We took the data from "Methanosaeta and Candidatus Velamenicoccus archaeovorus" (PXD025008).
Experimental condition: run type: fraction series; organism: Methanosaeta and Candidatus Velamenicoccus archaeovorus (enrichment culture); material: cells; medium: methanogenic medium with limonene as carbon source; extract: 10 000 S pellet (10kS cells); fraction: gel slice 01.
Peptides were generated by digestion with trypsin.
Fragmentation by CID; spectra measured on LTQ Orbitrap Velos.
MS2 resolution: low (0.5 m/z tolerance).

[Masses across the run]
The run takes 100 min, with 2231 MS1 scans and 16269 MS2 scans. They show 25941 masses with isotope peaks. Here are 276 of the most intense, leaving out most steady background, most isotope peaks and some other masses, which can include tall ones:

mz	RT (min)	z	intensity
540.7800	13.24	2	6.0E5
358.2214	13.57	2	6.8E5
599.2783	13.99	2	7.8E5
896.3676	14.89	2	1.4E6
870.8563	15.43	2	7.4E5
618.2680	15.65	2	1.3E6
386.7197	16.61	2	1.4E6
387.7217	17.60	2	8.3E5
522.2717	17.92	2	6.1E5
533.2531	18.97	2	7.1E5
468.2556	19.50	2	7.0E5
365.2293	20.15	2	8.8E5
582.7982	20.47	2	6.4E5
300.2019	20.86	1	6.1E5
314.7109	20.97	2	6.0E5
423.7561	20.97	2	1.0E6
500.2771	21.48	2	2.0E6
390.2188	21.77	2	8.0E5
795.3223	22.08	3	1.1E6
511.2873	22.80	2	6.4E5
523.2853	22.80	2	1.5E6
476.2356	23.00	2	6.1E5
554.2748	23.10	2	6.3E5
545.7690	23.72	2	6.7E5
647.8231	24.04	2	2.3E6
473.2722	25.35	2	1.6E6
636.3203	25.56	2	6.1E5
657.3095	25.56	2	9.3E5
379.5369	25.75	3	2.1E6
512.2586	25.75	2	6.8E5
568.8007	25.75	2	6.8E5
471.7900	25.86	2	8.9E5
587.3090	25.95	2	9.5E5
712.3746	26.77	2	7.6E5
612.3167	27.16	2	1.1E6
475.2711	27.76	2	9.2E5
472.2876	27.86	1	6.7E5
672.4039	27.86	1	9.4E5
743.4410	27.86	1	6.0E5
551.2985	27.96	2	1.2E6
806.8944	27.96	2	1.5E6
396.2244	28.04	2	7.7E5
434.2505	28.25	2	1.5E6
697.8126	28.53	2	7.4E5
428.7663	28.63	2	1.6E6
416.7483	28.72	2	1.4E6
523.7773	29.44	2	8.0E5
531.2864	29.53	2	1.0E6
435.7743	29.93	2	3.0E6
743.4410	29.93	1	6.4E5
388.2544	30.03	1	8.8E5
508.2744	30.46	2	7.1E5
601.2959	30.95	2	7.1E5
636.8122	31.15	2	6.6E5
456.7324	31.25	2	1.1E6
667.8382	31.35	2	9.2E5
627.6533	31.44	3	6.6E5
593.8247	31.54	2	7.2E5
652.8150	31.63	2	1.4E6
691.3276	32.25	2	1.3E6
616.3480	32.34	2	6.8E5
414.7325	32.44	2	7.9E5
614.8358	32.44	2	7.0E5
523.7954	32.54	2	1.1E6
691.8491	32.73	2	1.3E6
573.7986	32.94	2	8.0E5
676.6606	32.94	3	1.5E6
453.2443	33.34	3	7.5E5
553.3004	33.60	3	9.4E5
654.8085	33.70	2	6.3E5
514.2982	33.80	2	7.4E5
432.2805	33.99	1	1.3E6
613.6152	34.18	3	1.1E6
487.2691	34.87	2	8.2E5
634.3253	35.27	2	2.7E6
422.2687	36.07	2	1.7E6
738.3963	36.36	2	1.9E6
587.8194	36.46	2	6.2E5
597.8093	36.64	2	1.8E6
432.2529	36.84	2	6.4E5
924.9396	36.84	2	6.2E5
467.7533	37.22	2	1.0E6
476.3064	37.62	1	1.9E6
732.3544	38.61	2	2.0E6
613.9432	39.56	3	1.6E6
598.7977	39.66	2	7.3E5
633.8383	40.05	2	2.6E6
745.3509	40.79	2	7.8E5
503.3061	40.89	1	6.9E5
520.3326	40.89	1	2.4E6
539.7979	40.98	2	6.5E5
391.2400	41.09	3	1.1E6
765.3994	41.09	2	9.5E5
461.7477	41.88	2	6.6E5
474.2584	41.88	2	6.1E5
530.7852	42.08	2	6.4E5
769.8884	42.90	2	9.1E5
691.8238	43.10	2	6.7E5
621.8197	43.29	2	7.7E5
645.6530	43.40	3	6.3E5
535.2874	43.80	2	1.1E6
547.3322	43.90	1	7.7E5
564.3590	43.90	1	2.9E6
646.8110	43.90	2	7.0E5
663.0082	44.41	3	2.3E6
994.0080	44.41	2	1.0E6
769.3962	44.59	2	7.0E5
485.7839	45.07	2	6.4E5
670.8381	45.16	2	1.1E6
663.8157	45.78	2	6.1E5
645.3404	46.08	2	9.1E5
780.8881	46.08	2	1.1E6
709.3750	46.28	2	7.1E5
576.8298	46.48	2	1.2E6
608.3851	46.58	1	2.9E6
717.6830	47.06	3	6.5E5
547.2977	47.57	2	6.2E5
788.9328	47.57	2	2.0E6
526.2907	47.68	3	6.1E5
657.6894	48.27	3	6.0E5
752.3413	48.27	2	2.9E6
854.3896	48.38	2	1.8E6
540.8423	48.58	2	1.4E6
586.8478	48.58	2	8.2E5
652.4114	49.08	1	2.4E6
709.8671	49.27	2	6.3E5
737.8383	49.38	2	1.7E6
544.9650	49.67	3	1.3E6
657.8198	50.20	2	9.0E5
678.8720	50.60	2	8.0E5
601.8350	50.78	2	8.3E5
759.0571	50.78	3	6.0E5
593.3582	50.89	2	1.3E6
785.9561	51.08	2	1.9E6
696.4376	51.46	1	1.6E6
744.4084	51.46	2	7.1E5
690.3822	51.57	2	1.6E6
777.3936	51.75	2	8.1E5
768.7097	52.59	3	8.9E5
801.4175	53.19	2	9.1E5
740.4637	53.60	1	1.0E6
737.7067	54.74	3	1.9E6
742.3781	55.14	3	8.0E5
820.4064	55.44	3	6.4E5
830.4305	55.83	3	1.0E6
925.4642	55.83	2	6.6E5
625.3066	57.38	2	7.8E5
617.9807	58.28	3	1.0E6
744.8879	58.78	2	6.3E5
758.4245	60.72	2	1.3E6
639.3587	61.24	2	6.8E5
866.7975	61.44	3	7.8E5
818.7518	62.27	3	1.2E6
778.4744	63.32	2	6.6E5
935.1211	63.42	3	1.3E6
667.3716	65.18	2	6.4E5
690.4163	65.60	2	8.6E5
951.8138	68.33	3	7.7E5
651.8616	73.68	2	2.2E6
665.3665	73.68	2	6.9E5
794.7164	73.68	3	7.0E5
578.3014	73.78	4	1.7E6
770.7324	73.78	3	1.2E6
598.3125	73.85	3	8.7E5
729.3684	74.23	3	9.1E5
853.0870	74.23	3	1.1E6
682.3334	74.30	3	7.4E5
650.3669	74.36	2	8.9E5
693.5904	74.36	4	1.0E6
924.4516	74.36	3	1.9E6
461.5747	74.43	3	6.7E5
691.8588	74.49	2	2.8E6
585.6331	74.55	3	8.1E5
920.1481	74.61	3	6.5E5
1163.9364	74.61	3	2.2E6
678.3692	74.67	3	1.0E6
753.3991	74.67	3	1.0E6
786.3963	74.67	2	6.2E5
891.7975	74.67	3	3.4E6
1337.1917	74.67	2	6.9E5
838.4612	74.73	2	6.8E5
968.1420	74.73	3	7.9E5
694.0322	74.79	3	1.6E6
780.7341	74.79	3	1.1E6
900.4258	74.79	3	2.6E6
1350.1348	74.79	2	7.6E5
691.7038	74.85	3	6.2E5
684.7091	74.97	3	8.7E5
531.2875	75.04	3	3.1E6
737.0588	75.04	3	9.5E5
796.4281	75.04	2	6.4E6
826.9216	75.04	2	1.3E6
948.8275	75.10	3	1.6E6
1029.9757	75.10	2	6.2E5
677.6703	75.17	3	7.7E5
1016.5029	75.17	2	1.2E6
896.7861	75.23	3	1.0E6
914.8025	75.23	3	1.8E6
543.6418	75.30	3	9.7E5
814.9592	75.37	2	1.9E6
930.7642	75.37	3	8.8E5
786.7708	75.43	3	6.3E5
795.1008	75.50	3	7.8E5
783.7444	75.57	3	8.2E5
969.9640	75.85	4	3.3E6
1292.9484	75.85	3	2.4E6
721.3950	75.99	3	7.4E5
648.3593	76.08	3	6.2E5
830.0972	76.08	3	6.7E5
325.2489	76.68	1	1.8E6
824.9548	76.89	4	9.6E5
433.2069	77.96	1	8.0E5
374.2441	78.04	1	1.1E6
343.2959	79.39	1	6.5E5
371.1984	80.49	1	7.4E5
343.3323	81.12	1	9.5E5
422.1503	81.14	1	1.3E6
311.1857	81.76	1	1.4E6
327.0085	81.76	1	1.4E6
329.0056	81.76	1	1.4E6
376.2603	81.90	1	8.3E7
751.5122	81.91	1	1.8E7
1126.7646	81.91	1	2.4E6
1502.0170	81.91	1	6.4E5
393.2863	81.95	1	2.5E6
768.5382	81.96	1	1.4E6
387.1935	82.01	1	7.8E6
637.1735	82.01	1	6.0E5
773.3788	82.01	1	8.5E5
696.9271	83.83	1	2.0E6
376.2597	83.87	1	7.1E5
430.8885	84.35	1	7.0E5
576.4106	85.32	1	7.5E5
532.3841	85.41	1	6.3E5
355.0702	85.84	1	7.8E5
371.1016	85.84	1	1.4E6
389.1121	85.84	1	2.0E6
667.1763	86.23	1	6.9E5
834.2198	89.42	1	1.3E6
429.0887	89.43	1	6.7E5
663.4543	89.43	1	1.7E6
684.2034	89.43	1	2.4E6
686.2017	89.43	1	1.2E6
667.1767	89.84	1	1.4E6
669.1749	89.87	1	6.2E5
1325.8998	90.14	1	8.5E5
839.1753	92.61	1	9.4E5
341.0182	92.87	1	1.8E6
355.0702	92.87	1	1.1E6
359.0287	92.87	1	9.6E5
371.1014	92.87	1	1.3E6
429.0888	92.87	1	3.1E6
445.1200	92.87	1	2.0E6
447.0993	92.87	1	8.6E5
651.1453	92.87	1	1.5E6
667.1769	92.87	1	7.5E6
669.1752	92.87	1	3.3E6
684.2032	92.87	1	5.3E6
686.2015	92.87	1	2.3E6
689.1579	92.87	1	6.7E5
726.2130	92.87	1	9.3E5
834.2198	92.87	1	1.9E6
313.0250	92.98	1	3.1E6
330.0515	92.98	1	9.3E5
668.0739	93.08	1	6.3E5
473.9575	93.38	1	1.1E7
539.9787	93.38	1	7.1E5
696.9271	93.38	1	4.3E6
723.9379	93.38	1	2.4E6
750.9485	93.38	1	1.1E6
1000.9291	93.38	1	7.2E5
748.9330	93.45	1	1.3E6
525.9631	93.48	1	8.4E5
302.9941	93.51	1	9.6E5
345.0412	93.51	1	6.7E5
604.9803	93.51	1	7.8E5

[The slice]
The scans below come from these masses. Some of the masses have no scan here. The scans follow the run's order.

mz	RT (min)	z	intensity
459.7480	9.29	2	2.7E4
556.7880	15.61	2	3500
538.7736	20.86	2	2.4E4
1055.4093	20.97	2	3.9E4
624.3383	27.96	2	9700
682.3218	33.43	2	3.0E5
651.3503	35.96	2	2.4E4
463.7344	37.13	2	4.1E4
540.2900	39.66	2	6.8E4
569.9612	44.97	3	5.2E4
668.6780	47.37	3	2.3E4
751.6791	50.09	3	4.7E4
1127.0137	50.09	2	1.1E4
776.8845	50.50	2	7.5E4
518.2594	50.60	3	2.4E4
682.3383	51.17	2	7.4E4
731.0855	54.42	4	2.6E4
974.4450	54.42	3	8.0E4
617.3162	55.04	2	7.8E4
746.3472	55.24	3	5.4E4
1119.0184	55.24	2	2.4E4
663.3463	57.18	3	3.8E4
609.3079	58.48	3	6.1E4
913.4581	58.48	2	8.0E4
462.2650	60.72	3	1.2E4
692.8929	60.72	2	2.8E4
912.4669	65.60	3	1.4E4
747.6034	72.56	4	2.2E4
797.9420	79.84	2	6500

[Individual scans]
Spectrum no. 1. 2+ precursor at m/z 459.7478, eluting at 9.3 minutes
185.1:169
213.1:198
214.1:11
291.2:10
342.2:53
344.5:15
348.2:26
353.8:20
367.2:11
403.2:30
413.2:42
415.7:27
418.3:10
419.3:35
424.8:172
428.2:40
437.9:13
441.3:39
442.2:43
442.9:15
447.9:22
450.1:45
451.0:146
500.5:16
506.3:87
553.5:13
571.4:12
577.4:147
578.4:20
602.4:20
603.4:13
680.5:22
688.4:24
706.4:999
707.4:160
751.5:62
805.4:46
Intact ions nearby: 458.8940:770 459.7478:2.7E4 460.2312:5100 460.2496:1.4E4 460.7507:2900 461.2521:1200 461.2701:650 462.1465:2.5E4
Explained peaks: 291.2 is y3, 348.2 is y4, 419.3 is y5, 506.3 is y6, 577.4 is y7, 706.4 is y8, 353.8 is y8^2, 805.4 is y9, 403.2 is y9^2, 213.1 is b2, 342.2 is b3, 413.2 is b4, 688.4 is y8-H2O, 185.1 is a2, 451.0 is p-H2O^2, 578.4 is y7+i, 707.4 is y8+i
Top hit: IVEASAGSGK, probability 0.99

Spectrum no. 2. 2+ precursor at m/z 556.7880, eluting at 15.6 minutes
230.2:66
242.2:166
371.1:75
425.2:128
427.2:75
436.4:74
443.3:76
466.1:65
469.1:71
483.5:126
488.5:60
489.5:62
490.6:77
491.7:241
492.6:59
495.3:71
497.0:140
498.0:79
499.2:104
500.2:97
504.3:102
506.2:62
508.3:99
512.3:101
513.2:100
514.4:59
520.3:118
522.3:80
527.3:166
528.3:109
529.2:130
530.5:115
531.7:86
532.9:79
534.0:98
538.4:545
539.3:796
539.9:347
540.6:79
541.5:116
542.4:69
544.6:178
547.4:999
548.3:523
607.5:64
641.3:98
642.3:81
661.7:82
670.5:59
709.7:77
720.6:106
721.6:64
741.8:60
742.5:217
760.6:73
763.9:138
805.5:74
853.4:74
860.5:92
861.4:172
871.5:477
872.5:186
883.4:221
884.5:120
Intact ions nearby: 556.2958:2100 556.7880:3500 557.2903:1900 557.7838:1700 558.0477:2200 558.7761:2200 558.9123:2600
Explained peaks: 425.2 is y3, 641.3 is y5, 742.5 is y6, 871.5 is y7, 436.4 is y7^2, 242.2 is b2, 371.1 is b3, 522.3 is y4-H2O, 853.4 is y7-H2O, 547.4 is p-H2O^2, 872.5 is y7+i
Top hit: LQETTDHLR, probability 0.99

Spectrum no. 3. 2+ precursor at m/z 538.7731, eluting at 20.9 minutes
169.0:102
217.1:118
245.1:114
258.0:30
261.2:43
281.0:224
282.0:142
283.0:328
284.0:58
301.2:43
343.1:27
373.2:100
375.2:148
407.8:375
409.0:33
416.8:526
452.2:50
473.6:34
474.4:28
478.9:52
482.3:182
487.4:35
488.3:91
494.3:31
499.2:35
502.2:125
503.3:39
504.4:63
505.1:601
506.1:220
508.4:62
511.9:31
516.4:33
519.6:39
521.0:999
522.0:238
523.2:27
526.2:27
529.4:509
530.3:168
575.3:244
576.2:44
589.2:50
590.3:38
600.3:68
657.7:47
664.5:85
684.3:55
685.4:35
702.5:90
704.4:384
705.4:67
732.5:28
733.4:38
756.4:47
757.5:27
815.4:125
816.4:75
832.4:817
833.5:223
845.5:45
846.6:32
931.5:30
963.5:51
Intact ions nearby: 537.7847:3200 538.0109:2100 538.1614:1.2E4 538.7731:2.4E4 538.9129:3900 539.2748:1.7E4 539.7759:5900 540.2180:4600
Explained peaks: 261.2 is y2, 375.2 is y3, 488.3 is y4, 575.3 is y5, 704.4 is y6, 832.4 is y7, 416.8 is y7^2, 963.5 is y8, 482.3 is y8^2, 245.1 is b2, 373.2 is b3, 502.2 is b4, 589.2 is b5, 702.5 is b6, 815.4 is y7-NH3, 407.8 is y7-H2O^2, 684.3 is b6-H2O, 217.1 is a2, 529.4 is p-H2O^2, 503.3 is b4+i, 576.2 is y5+i, 705.4 is y6+i, 833.5 is y7+i
Top hit: LMQESLNNK, probability 0.99

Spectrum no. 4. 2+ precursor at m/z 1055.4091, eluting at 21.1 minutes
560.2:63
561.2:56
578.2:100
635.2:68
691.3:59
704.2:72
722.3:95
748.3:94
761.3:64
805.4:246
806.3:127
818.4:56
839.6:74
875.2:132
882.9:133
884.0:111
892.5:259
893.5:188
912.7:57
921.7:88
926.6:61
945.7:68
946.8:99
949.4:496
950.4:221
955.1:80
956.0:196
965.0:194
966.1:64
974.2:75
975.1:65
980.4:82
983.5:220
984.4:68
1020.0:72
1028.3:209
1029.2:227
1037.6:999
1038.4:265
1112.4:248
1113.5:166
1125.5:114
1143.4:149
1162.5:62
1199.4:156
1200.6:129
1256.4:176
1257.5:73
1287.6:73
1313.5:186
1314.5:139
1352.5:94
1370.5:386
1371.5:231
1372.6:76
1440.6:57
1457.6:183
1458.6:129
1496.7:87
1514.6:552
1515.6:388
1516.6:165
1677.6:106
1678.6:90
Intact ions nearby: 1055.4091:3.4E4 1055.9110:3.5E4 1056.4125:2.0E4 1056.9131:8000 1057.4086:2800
Explained peaks: no ion series assigned
Top hit: none found

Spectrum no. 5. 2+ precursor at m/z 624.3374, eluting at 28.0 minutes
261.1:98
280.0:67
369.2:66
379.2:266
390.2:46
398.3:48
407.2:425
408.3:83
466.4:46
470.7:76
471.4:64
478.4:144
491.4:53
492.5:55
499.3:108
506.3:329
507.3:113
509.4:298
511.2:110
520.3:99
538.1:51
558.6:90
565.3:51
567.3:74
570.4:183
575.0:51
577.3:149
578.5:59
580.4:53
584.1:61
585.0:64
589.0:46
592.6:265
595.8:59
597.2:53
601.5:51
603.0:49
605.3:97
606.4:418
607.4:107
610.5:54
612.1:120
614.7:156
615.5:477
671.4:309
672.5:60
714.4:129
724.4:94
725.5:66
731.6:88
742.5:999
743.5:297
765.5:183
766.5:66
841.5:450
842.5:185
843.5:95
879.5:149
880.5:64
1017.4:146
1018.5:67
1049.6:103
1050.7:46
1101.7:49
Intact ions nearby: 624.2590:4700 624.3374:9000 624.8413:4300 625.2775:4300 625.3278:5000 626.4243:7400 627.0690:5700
Explained peaks: 261.1 is y2, 398.3 is y3, 499.3 is y4, 570.4 is y5, 671.4 is y6, 742.5 is y7, 841.5 is y8, 520.3 is y10^2, 407.2 is b4, 506.3 is b5, 577.3 is b6, 1101.7 is b11, 724.4 is y7-H2O, 390.2 is b4-NH3, 731.6 is b8-H2O, 379.2 is a4, 478.4 is a5, 615.5 is p-H2O^2, 408.3 is b4+i, 507.3 is b5+i, 672.5 is y6+i, 743.5 is y7+i, 842.5 is y8+i
Top hit: [Gln->pyro-Glu]-QPVVVATATHNK, probability 0.98

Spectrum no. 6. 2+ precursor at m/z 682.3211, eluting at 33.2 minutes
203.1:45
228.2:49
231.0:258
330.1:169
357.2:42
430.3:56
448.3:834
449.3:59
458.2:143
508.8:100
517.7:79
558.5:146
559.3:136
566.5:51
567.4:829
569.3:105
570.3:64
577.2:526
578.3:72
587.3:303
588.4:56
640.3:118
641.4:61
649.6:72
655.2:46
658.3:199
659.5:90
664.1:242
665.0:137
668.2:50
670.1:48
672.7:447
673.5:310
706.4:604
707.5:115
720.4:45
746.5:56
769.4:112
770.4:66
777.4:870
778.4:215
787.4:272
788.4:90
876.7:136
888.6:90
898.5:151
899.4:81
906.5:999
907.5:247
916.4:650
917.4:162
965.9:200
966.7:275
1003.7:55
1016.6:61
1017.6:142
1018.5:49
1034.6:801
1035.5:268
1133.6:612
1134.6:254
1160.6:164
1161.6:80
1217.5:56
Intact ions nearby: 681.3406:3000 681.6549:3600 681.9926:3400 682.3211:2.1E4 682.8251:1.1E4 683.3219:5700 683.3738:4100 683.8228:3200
Explained peaks: 448.3 is y4, 577.2 is y5, 706.4 is y6, 777.4 is y7, 906.5 is y8, 1034.6 is y9, 517.7 is y9^2, 1133.6 is y10, 567.4 is y10^2, 231.0 is b2, 330.1 is b3, 458.2 is b4, 587.3 is b5, 658.3 is b6, 787.4 is b7, 916.4 is b8, 1160.6 is b10, 1217.5 is b11, 1016.6 is y9-H2O, 508.8 is y9-H2O^2, 558.5 is y10-H2O^2, 569.3 is b5-H2O, 640.3 is b6-H2O, 769.4 is b7-H2O, 203.1 is a2, 449.3 is y4+i, 578.3 is y5+i, 588.4 is b5+i, 659.5 is b6+i, 707.5 is y6+i, 778.4 is y7+i, 788.4 is b7+i, 907.5 is y8+i, 917.4 is b8+i, 1035.5 is y9+i, 1134.6 is y10+i, 1161.6 is b10+i
Top hit: TEVQEAEEPFGK, probability 0.99

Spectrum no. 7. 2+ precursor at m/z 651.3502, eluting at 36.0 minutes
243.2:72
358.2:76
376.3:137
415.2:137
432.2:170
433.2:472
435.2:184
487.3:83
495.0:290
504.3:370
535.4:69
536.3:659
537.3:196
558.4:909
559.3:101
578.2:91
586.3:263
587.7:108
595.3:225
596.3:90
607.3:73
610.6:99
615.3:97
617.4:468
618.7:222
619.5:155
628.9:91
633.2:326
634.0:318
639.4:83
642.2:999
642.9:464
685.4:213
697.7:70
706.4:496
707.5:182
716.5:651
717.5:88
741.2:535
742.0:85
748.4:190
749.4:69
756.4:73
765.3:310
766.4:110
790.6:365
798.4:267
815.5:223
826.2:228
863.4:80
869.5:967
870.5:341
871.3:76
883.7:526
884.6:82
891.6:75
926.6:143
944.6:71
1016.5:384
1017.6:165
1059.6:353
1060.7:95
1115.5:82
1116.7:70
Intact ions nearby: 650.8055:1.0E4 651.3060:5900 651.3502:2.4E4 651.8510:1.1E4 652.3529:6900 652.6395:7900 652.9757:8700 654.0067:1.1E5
Explained peaks: 376.3 is y3, 433.2 is y4, 504.3 is y5, 617.4 is y6, 716.5 is y7, 815.5 is y8, 944.6 is y9, 1059.6 is y10, 243.2 is b2, 586.3 is b5, 685.4 is b6, 798.4 is b7, 869.5 is b8, 415.2 is y4-H2O, 487.3 is b4 or y5-NH3, 926.6 is b9 or y9-H2O, 642.2 is p-H2O^2, 717.5 is y7+i, 870.5 is b8+i, 1060.7 is y10+i
Top hit: LEDEVVLAGTQK, probability 0.99

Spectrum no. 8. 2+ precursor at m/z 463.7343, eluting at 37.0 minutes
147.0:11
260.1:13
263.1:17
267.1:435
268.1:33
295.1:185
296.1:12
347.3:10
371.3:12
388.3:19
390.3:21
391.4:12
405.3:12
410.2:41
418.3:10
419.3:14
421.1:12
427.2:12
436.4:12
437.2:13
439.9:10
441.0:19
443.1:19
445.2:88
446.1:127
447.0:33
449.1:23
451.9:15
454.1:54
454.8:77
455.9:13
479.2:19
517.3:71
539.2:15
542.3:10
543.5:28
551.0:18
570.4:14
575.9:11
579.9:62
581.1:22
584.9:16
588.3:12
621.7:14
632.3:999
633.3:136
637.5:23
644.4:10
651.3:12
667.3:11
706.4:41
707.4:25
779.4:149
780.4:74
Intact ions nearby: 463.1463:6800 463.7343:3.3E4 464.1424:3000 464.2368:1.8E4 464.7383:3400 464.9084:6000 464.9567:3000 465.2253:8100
Explained peaks: 517.3 is y4, 632.3 is y5, 779.4 is y6, 390.3 is y6^2, 295.1 is b2, 410.2 is b3, 267.1 is a2, 454.8 is p-H2O^2, 633.3 is y5+i
Top hit: FFDEQIK, probability 0.99

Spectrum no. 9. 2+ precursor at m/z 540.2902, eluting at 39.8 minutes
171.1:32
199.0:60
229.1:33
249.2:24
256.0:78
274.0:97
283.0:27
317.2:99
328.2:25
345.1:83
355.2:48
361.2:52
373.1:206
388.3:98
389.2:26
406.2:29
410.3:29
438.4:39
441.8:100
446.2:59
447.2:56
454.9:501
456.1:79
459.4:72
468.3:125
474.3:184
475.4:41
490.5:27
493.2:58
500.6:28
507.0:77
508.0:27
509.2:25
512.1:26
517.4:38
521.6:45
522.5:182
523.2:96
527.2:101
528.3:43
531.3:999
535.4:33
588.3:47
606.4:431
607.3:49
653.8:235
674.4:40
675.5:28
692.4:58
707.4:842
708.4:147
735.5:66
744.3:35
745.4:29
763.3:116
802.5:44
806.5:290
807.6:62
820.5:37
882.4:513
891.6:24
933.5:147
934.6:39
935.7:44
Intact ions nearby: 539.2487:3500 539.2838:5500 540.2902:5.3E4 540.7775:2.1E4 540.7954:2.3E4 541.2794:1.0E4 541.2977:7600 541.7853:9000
Explained peaks: 317.2 is y3, 388.3 is y4, 535.4 is y5, 606.4 is y6, 707.4 is y7, 806.5 is y8, 935.7 is y9, 468.3 is y9^2, 274.0 is b3, 373.1 is b4, 474.3 is b5, 692.4 is b7, 763.3 is b8, 820.5 is b9, 933.5 is b10, 588.3 is y6-H2O, 256.0 is b3-H2O, 355.2 is b4-H2O, 527.2 is b6-H2O, 674.4 is b7-H2O, 345.1 is a4, 446.2 is a5, 531.3 is p-H2O^2, 389.2 is y4+i, 475.4 is b5+i, 528.3 is b6-H2O+i, 607.3 is y6+i, 708.4 is y7+i, 807.6 is y8+i, 934.6 is b10+i
Top hit: GSEVTAFAGIK, probability 0.99

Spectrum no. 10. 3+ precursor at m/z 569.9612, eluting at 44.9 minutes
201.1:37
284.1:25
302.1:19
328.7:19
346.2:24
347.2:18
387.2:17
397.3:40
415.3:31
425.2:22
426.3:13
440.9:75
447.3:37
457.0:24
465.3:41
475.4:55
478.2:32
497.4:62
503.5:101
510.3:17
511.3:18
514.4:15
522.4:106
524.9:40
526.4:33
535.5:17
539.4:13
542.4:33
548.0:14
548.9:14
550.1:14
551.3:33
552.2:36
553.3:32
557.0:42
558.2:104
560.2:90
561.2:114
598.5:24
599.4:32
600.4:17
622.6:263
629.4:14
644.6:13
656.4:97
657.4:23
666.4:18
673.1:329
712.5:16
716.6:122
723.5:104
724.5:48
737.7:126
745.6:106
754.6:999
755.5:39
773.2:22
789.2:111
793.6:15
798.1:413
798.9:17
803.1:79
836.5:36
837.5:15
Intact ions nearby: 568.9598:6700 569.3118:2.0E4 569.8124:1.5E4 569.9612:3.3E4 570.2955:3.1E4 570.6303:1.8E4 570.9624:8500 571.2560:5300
Explained peaks: 656.4 is y6, 397.3 is y7^2, 440.9 is y8^2, 522.4 is y9^2, 622.6 is y11^2, 673.1 is y12^2, 754.6 is y13^2, 503.5 is y13^3, 798.1 is y14^2, 201.1 is b2, 465.3 is b4, 745.6 is y13-H2O^2, 789.2 is y14-H2O^2, 346.2 is b3-H2O, 447.3 is b4-H2O, 560.2 is b5-H2O, 657.4 is y6+i
Top hit: ISYTLSYSHPVLGDR, probability 0.99

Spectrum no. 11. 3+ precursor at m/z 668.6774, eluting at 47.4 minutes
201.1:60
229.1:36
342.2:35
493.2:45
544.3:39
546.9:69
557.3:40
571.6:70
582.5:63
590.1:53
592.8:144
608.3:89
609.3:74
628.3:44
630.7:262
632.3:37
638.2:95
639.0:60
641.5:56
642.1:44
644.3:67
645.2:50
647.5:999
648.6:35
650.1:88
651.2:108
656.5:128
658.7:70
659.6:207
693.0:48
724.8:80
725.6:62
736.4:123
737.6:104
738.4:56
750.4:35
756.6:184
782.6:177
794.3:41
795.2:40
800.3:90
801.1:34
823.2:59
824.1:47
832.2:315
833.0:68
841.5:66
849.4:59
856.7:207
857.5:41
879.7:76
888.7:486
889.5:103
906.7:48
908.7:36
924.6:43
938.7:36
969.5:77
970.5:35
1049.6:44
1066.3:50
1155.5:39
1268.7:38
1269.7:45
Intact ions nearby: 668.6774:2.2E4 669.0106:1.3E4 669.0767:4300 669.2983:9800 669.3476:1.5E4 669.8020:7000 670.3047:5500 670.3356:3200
Explained peaks: 493.2 is y4, 608.3 is y5, 736.4 is y6, 849.4 is y7, 582.5 is y9^2, 724.8 is y11^2, 782.6 is y12^2, 832.2 is y13^2, 888.7 is y14^2, 592.8 is y14^3, 630.7 is y15^3, 229.1 is b2, 342.2 is b3, 841.5 is b7, 969.5 is b8, 1155.5 is b9, 1268.7 is b10, 756.6 is b12^2, 638.2 is y10-H2O^2 or y10-NH3^2, 970.5 is b8+i
Top hit: DILVDREQWLKDQM[Oxidation]AK, probability 0.99

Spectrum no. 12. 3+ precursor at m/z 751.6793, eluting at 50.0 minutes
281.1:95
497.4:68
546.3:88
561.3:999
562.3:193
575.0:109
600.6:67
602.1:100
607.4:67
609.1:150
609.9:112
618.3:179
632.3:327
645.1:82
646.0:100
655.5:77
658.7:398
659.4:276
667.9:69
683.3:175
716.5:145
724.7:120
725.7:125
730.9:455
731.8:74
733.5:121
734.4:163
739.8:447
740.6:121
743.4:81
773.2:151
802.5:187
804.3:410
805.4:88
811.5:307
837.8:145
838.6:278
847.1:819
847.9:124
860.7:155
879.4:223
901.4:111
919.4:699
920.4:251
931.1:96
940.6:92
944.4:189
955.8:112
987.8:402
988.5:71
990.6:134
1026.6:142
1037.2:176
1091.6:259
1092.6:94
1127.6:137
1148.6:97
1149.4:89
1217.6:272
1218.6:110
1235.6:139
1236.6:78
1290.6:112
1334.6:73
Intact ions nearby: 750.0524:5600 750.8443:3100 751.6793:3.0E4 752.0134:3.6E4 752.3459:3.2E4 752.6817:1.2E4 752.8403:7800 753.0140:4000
Explained peaks: 561.3 is y5, 281.1 is y5^2, 632.3 is y6, 804.3 is y8, 919.4 is y9, 655.5 is y13^2, 940.6 is y19^2, 773.2 is b7, 944.4 is b9, 1091.6 is b10, 1148.6 is b11, 575.0 is b11^2, 1235.6 is b12, 618.3 is b12^2, 1334.6 is b13, 667.9 is b13^2, 811.5 is b16^2, 847.1 is b17^2, 931.1 is b19^2, 901.4 is y9-H2O, 658.7 is b13-H2O^2, 716.5 is b14-H2O^2, 802.5 is b16-H2O^2, 837.8 is b17-H2O^2, 562.3 is y5+i, 805.4 is y8+i, 920.4 is y9+i, 1092.6 is b10+i, 1236.6 is b12+i
Top hit: YPLVDGQGNFGSVDGDAPAAM[Oxidation]R, probability 0.99

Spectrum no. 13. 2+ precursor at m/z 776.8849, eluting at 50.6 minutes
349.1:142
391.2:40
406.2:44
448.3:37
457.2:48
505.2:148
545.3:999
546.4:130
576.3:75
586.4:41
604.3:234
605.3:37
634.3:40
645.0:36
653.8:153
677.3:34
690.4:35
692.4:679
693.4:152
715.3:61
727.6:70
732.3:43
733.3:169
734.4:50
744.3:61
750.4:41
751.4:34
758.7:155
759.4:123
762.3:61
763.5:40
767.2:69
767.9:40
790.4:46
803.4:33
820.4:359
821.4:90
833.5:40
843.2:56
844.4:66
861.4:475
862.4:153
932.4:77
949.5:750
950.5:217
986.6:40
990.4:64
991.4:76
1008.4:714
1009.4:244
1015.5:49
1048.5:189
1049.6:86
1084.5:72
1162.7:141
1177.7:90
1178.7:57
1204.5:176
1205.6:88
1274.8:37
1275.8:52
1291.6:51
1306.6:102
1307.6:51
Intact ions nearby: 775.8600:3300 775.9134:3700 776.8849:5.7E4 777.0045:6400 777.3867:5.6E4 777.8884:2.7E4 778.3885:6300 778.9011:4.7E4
Explained peaks: 349.1 is y3, 448.3 is y4, 545.3 is y5, 692.4 is y6, 820.4 is y7, 949.5 is y8, 1048.5 is y9, 1177.7 is y10, 1306.6 is y11, 653.8 is y11^2, 505.2 is b4, 604.3 is b5, 733.3 is b6, 861.4 is b7, 1008.4 is b8, 1204.5 is b10, 1291.6 is b11, 803.4 is y7-NH3, 932.4 is y8-NH3, 586.4 is b5-H2O, 715.3 is b6-H2O, 844.4 is b7-NH3, 990.4 is b8-H2O, 991.4 is b8-NH3, 576.3 is a5, 767.9 is p-H2O^2, 546.4 is y5+i, 605.3 is b5+i, 693.4 is y6+i, 734.4 is b6+i, 821.4 is y7+i, 862.4 is b7+i, 950.5 is y8+i, 1009.4 is b8+i, 1049.6 is y9+i, 1178.7 is y10+i, 1205.6 is b10+i, 1307.6 is y11+i
Top hit: VFEEVEQFPVSSR, probability 0.99

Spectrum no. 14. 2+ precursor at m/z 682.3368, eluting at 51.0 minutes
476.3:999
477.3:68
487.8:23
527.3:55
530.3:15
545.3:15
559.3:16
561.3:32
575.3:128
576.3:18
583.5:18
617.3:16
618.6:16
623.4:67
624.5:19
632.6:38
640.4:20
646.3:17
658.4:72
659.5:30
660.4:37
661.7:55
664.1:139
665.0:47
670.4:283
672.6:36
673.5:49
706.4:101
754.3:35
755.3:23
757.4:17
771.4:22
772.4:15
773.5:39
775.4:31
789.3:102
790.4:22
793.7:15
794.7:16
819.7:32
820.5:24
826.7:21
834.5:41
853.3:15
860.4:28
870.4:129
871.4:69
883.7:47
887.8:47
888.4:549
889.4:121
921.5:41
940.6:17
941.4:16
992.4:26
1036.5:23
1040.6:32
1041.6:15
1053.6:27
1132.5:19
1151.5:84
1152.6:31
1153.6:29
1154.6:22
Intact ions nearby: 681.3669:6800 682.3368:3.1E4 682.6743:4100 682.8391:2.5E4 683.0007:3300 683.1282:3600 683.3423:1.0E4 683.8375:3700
Explained peaks: 476.3 is y4, 575.3 is y5, 706.4 is y6, 834.5 is y7, 921.5 is y8, 1036.5 is y9, 1151.5 is y10, 658.4 is b6, 789.3 is b7, 888.4 is b8, 1132.5 is b10, 640.4 is b6-H2O, 771.4 is b7-H2O, 870.4 is b8-H2O, 477.3 is y4+i, 576.3 is y5+i, 659.5 is b6+i, 790.4 is b7+i, 889.4 is b8+i, 1152.6 is y10+i
Top hit: VLDDSQMVPFGR, probability 0.99

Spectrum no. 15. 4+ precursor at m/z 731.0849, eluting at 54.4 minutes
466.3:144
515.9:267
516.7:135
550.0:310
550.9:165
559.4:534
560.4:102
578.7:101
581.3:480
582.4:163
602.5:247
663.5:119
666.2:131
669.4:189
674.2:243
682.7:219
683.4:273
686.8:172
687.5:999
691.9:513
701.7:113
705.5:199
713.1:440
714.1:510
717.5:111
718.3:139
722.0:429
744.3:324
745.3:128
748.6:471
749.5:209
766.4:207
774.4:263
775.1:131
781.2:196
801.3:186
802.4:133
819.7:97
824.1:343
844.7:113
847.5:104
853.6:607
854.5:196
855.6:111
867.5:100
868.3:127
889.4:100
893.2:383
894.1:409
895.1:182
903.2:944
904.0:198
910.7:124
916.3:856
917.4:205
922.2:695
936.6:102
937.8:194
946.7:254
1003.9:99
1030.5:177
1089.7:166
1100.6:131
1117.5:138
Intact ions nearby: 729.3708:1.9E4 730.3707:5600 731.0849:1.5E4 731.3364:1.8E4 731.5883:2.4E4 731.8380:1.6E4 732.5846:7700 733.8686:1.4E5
Explained peaks: 466.3 is y3, 581.3 is y4, 744.3 is y5, 801.3 is y6, 916.3 is y7, 1030.5 is y8, 515.9 is y8^2, 1117.5 is y9, 559.4 is y9^2, 714.1 is y12^2, 713.1 is b12^2, 748.6 is b13^2, 853.6 is b15^2, 903.2 is b16^2, 946.7 is b17^2, 1089.7 is b20^2, 582.4 is y4+i, 745.3 is y5+i, 917.4 is y7+i
Top hit: ASPQYEDDYKNIAPLVSNN[Deamidated]GYDYQR, probability 0.90; or ASPQYEDDYKNIAPLVSN[Deamidated]NGYDYQR, probability 0.05

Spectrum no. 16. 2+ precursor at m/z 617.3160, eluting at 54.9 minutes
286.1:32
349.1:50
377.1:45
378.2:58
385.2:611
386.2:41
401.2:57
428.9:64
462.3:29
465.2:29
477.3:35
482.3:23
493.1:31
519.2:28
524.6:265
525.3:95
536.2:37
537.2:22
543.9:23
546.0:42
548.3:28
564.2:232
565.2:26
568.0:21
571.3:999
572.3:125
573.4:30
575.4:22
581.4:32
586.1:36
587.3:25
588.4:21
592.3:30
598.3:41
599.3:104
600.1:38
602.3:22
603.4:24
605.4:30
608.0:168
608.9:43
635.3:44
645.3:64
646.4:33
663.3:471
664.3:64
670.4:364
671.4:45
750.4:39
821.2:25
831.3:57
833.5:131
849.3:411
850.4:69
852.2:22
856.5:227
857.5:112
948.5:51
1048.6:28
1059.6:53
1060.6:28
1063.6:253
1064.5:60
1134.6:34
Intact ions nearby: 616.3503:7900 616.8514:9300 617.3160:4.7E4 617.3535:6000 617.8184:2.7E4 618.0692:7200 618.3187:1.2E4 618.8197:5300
Explained peaks: 385.2 is y3, 571.3 is y4, 670.4 is y5, 833.5 is y6, 948.5 is y7, 1063.6 is y8, 1134.6 is y9, 286.1 is b3, 401.2 is b4, 564.2 is b5, 663.3 is b6, 849.3 is b7, 1059.6 is b9, 645.3 is b6-H2O, 831.3 is b7-H2O, 536.2 is a5, 635.3 is a6, 608.0 is p-H2O^2, 386.2 is y3+i, 565.2 is b5+i, 572.3 is y4+i, 646.4 is b6-H2O+i, 664.3 is b6+i, 671.4 is y5+i, 850.4 is b7+i, 1060.6 is b9+i, 1064.5 is y8+i
Top hit: VADDYVWPIR, probability 0.99

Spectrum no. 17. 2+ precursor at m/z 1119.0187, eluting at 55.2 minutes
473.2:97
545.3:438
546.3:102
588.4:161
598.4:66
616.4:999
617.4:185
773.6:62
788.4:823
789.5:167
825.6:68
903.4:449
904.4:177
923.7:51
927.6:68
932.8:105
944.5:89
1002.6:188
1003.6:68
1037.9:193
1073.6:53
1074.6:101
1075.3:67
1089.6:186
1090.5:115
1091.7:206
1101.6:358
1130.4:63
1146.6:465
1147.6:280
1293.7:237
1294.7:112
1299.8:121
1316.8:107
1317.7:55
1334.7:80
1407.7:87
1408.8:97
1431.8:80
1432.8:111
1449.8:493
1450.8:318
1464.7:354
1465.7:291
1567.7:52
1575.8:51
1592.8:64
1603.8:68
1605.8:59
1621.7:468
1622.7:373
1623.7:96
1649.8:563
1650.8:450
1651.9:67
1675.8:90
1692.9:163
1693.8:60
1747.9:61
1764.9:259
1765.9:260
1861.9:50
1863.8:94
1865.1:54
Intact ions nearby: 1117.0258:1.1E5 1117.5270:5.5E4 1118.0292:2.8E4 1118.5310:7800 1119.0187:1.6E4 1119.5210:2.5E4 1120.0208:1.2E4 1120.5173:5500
Compared with scan 12, this peptide measures about 15.99 Da lighter. The peaks in common include that scan's b7, b9, b10 and b13. Moved by the same mass, divided by the ion's charge: scan 12's y5 to 545.3, y6 to 616.4, y8 to 788.4, y9 to 903.4, y19^2 to 932.8.
Explained peaks: 545.3 is y5, 616.4 is y6, 788.4 is y8, 903.4 is y9, 1002.6 is y10, 1089.6 is y11, 1146.6 is y12, 1293.7 is y13, 1407.7 is y14, 1464.7 is y15, 1592.8 is y16, 1649.8 is y17, 825.6 is y17^2, 1764.9 is y18, 1863.8 is y19, 932.8 is y19^2, 1037.9 is y21^2, 473.2 is b4, 588.4 is b5, 773.6 is b7, 944.5 is b9, 1091.7 is b10, 1334.7 is b13, 1449.8 is b14, 1621.7 is b16, 1692.9 is b17, 598.4 is y6-H2O, 1575.8 is y16-NH3, 1747.9 is y18-NH3, 927.6 is b9-NH3, 1073.6 is b10-H2O, 1074.6 is b10-NH3, 1316.8 is b13-H2O, 1431.8 is b14-H2O, 1432.8 is b14-NH3, 1603.8 is b16-H2O, 1675.8 is b17-NH3, 546.3 is y5+i, 789.5 is y8+i, 904.4 is y9+i, 1003.6 is y10+i, 1090.5 is y11+i, 1147.6 is y12+i, 1294.7 is y13+i, 1450.8 is b14+i, 1465.7 is y15+i, 1622.7 is b16+i, 1650.8 is y17+i, 1693.8 is b17+i, 1765.9 is y18+i
Top hit: YPLVDGQGNFGSVDGDAPAAMR, probability 0.99

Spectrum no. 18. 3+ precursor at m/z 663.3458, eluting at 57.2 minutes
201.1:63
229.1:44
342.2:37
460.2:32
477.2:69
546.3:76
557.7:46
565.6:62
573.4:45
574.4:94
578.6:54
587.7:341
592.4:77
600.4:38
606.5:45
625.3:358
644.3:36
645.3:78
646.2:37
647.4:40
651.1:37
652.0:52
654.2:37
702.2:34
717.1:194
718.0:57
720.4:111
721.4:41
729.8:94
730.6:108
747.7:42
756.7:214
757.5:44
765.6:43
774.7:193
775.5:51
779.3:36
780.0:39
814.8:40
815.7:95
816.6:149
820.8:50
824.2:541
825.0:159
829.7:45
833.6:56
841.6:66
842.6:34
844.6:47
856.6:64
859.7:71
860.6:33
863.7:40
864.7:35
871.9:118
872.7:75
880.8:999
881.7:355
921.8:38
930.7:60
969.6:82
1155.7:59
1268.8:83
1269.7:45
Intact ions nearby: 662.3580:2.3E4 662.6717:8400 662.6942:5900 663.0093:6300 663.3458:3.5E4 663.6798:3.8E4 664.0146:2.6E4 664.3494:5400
Against scan 11, the neutral mass is about 15.99 Da lighter. Shared peaks include that scan's b3, b7, b8, b9, b10 and b12^2. Shifted by that mass, divided by the ion's charge: scan 11's y5 to 592.4, y6 to 720.4, y7 to 833.6, y9^2 to 574.4, y11^2 to 717.1.
Explained peaks: 592.4 is y5, 720.4 is y6, 833.6 is y7, 574.4 is y9^2, 717.1 is y11^2, 774.7 is y12^2, 824.2 is y13^2, 880.8 is y14^2, 587.7 is y14^3, 625.3 is y15^3, 342.2 is b3, 841.6 is b7, 969.6 is b8, 1155.7 is b9, 578.6 is b9^2, 1268.8 is b10, 756.7 is b12^2, 921.8 is b15^2, 871.9 is y14-H2O^2 or y14-NH3^2, 721.4 is y6+i, 842.6 is b7+i, 1269.7 is b10+i
Top hit: DILVDREQWLKDQMAK, probability 0.99

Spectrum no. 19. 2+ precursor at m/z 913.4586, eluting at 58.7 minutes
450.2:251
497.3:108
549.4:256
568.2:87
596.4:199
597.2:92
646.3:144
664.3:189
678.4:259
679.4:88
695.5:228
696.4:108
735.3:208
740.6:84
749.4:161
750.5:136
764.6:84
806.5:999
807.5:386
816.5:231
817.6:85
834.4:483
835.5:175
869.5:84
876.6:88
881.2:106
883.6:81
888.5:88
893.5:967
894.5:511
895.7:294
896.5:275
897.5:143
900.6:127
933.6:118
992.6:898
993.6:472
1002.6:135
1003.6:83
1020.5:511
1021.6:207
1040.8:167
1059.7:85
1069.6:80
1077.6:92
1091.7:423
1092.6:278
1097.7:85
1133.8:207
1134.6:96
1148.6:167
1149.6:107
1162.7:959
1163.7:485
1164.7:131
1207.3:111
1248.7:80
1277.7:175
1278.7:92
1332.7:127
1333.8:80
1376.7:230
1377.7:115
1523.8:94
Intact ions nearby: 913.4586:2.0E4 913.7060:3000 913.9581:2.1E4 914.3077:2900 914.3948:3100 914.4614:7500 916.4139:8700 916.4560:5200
Explained peaks: 450.2 is y3, 549.4 is y4, 678.4 is y5, 749.4 is y6, 806.5 is y7, 893.5 is y8, 992.6 is y9, 1091.7 is y10, 1162.7 is y11, 1332.7 is y13, 664.3 is b7, 735.3 is b8, 834.4 is b9, 933.6 is b10, 1020.5 is b11, 1077.6 is b12, 1148.6 is b13, 1277.7 is b14, 1376.7 is b15, 1523.8 is b16, 646.3 is b7-H2O, 816.5 is b9-H2O, 1002.6 is b11-H2O, 679.4 is y5+i, 807.5 is y7+i, 817.6 is b9-H2O+i, 835.5 is b9+i, 894.5 is y8+i, 993.6 is y9+i, 1003.6 is b11-H2O+i, 1021.6 is b11+i, 1092.6 is y10+i, 1149.6 is b13+i, 1163.7 is y11+i, 1278.7 is b14+i, 1333.8 is y13+i, 1377.7 is b15+i
Top hit: GYDSAGIAVVSGAEVFQR, probability 0.99

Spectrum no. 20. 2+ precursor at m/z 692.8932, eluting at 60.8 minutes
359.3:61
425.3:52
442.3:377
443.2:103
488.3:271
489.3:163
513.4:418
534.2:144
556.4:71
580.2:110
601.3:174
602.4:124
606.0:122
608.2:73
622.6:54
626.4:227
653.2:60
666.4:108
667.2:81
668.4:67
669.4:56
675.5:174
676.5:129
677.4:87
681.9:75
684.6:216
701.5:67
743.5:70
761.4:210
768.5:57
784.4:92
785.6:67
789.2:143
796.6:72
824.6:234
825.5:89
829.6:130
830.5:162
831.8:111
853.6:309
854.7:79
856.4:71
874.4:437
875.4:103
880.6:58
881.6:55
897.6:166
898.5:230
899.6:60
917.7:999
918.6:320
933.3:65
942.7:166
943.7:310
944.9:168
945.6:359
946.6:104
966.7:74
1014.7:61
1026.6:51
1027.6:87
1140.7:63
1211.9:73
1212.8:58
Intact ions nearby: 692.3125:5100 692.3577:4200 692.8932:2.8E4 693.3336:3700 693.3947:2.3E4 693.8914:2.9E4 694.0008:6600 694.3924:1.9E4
Explained peaks: 359.3 is y3, 488.3 is y4, 601.3 is y5, 829.6 is y7, 942.7 is y8, 556.4 is b6, 784.4 is b8, 897.6 is b9, 1026.6 is b10, 425.3 is b5-H2O, 880.6 is b9-NH3
Top hit: AVNSALEVLEIAR, probability 0.90

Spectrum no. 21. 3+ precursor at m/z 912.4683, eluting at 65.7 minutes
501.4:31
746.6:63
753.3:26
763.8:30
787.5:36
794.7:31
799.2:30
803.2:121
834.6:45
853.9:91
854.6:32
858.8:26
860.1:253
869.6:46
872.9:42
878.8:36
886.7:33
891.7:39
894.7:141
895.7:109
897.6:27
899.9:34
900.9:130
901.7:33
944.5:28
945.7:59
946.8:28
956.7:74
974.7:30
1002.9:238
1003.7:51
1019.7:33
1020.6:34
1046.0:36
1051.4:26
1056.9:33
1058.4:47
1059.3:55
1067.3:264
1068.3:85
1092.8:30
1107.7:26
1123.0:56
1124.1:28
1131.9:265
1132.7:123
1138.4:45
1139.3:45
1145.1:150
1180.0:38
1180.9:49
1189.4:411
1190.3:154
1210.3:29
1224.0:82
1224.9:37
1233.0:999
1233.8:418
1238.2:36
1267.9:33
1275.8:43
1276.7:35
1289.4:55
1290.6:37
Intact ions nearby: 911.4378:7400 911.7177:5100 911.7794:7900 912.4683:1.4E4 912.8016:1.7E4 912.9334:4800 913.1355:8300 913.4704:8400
Explained peaks: 746.6 is y14^2, 803.2 is y15^2, 945.7 is y18^2, 1002.9 is y19^2, 1067.3 is y20^2, 1131.9 is y21^2, 1189.4 is y22^2, 1233.0 is y23^2, 853.9 is y24-H2O^3, 1224.0 is y23-H2O^2 or y23-NH3^2
Top hit: TGLSDEENTAILSGLSKDEEVVITSK, probability 0.90

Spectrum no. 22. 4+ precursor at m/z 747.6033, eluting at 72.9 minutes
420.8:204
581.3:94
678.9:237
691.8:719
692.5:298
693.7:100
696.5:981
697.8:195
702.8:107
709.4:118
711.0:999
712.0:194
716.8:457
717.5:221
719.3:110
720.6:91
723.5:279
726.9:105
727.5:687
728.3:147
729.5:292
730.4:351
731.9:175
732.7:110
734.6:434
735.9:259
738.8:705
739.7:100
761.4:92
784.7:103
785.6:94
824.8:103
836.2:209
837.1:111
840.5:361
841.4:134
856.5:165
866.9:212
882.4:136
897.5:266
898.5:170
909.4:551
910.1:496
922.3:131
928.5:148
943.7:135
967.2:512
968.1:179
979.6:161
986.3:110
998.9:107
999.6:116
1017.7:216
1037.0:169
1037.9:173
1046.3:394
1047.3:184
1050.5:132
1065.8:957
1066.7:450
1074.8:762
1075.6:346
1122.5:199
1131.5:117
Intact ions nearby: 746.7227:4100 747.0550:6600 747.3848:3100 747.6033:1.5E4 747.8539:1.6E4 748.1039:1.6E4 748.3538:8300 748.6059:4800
Explained peaks: 723.5 is y6, 999.6 is y8, 836.2 is y14^2, 909.4 is y15^2, 967.2 is y16^2, 1017.7 is y17^2, 1046.3 is y18^2, 1074.8 is y19^2, 1131.5 is y20^2, 727.5 is b7, 840.5 is b8, 420.8 is b8^2, 897.5 is b9, 581.3 is b6-H2O, 709.4 is b7-H2O, 716.8 is b14^2 or y19^3, 728.3 is b7+i, 841.4 is b8+i, 898.5 is b9+i
Top hit: STHGDTQLGGTDM[Oxidation]DNTLIDYIATEFKK, probability 0.90

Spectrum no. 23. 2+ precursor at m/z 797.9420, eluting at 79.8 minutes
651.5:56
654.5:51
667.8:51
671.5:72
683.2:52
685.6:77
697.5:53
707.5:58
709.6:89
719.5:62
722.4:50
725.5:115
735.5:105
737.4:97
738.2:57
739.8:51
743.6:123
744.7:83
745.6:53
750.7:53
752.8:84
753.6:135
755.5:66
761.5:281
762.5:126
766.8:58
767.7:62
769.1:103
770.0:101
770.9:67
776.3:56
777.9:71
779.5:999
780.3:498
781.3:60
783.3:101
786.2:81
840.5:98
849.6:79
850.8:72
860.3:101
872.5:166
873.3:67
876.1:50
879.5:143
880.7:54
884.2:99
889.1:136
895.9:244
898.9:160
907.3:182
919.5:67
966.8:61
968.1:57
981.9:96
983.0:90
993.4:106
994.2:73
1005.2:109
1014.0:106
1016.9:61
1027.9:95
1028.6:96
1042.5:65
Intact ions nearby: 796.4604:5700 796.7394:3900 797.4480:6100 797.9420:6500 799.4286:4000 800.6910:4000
Explained peaks: no ion series assigned
Top hit: unknown

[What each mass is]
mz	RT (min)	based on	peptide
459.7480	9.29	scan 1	IVEASAGSGK
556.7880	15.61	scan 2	LQETTDHLR
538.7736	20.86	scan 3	LMQESLNNK
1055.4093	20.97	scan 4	unknown
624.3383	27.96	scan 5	[Gln->pyro-Glu]-QPVVVATATHNK
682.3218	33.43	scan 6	TEVQEAEEPFGK
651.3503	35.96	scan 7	LEDEVVLAGTQK
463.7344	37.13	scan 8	FFDEQIK
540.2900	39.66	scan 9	GSEVTAFAGIK
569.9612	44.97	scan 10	ISYTLSYSHPVLGDR
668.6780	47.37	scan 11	DILVDREQWLKDQM[Oxidation]AK
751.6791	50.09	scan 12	YPLVDGQGNFGSVDGDAPAAM[Oxidation]R
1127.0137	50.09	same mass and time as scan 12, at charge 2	YPLVDGQGNFGSVDGDAPAAM[Oxidation]R
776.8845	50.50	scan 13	VFEEVEQFPVSSR
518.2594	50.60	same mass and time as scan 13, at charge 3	VFEEVEQFPVSSR
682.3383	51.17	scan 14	VLDDSQMVPFGR
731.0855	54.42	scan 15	ASPQYEDDYKNIAPLVSNN[Deamidated]GYDYQR (site uncertain)
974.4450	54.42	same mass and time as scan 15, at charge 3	ASPQYEDDYKNIAPLVSNN[Deamidated]GYDYQR (site uncertain)
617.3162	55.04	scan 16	VADDYVWPIR
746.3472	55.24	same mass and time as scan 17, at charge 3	YPLVDGQGNFGSVDGDAPAAMR
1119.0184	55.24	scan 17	YPLVDGQGNFGSVDGDAPAAMR
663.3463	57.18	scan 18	DILVDREQWLKDQMAK
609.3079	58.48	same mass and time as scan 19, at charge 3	GYDSAGIAVVSGAEVFQR
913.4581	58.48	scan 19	GYDSAGIAVVSGAEVFQR
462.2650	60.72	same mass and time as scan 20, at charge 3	AVNSALEVLEIAR
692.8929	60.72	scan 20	AVNSALEVLEIAR
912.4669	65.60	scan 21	TGLSDEENTAILSGLSKDEEVVITSK
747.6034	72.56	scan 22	STHGDTQLGGTDM[Oxidation]DNTLIDYIATEFKK
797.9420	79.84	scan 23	unknown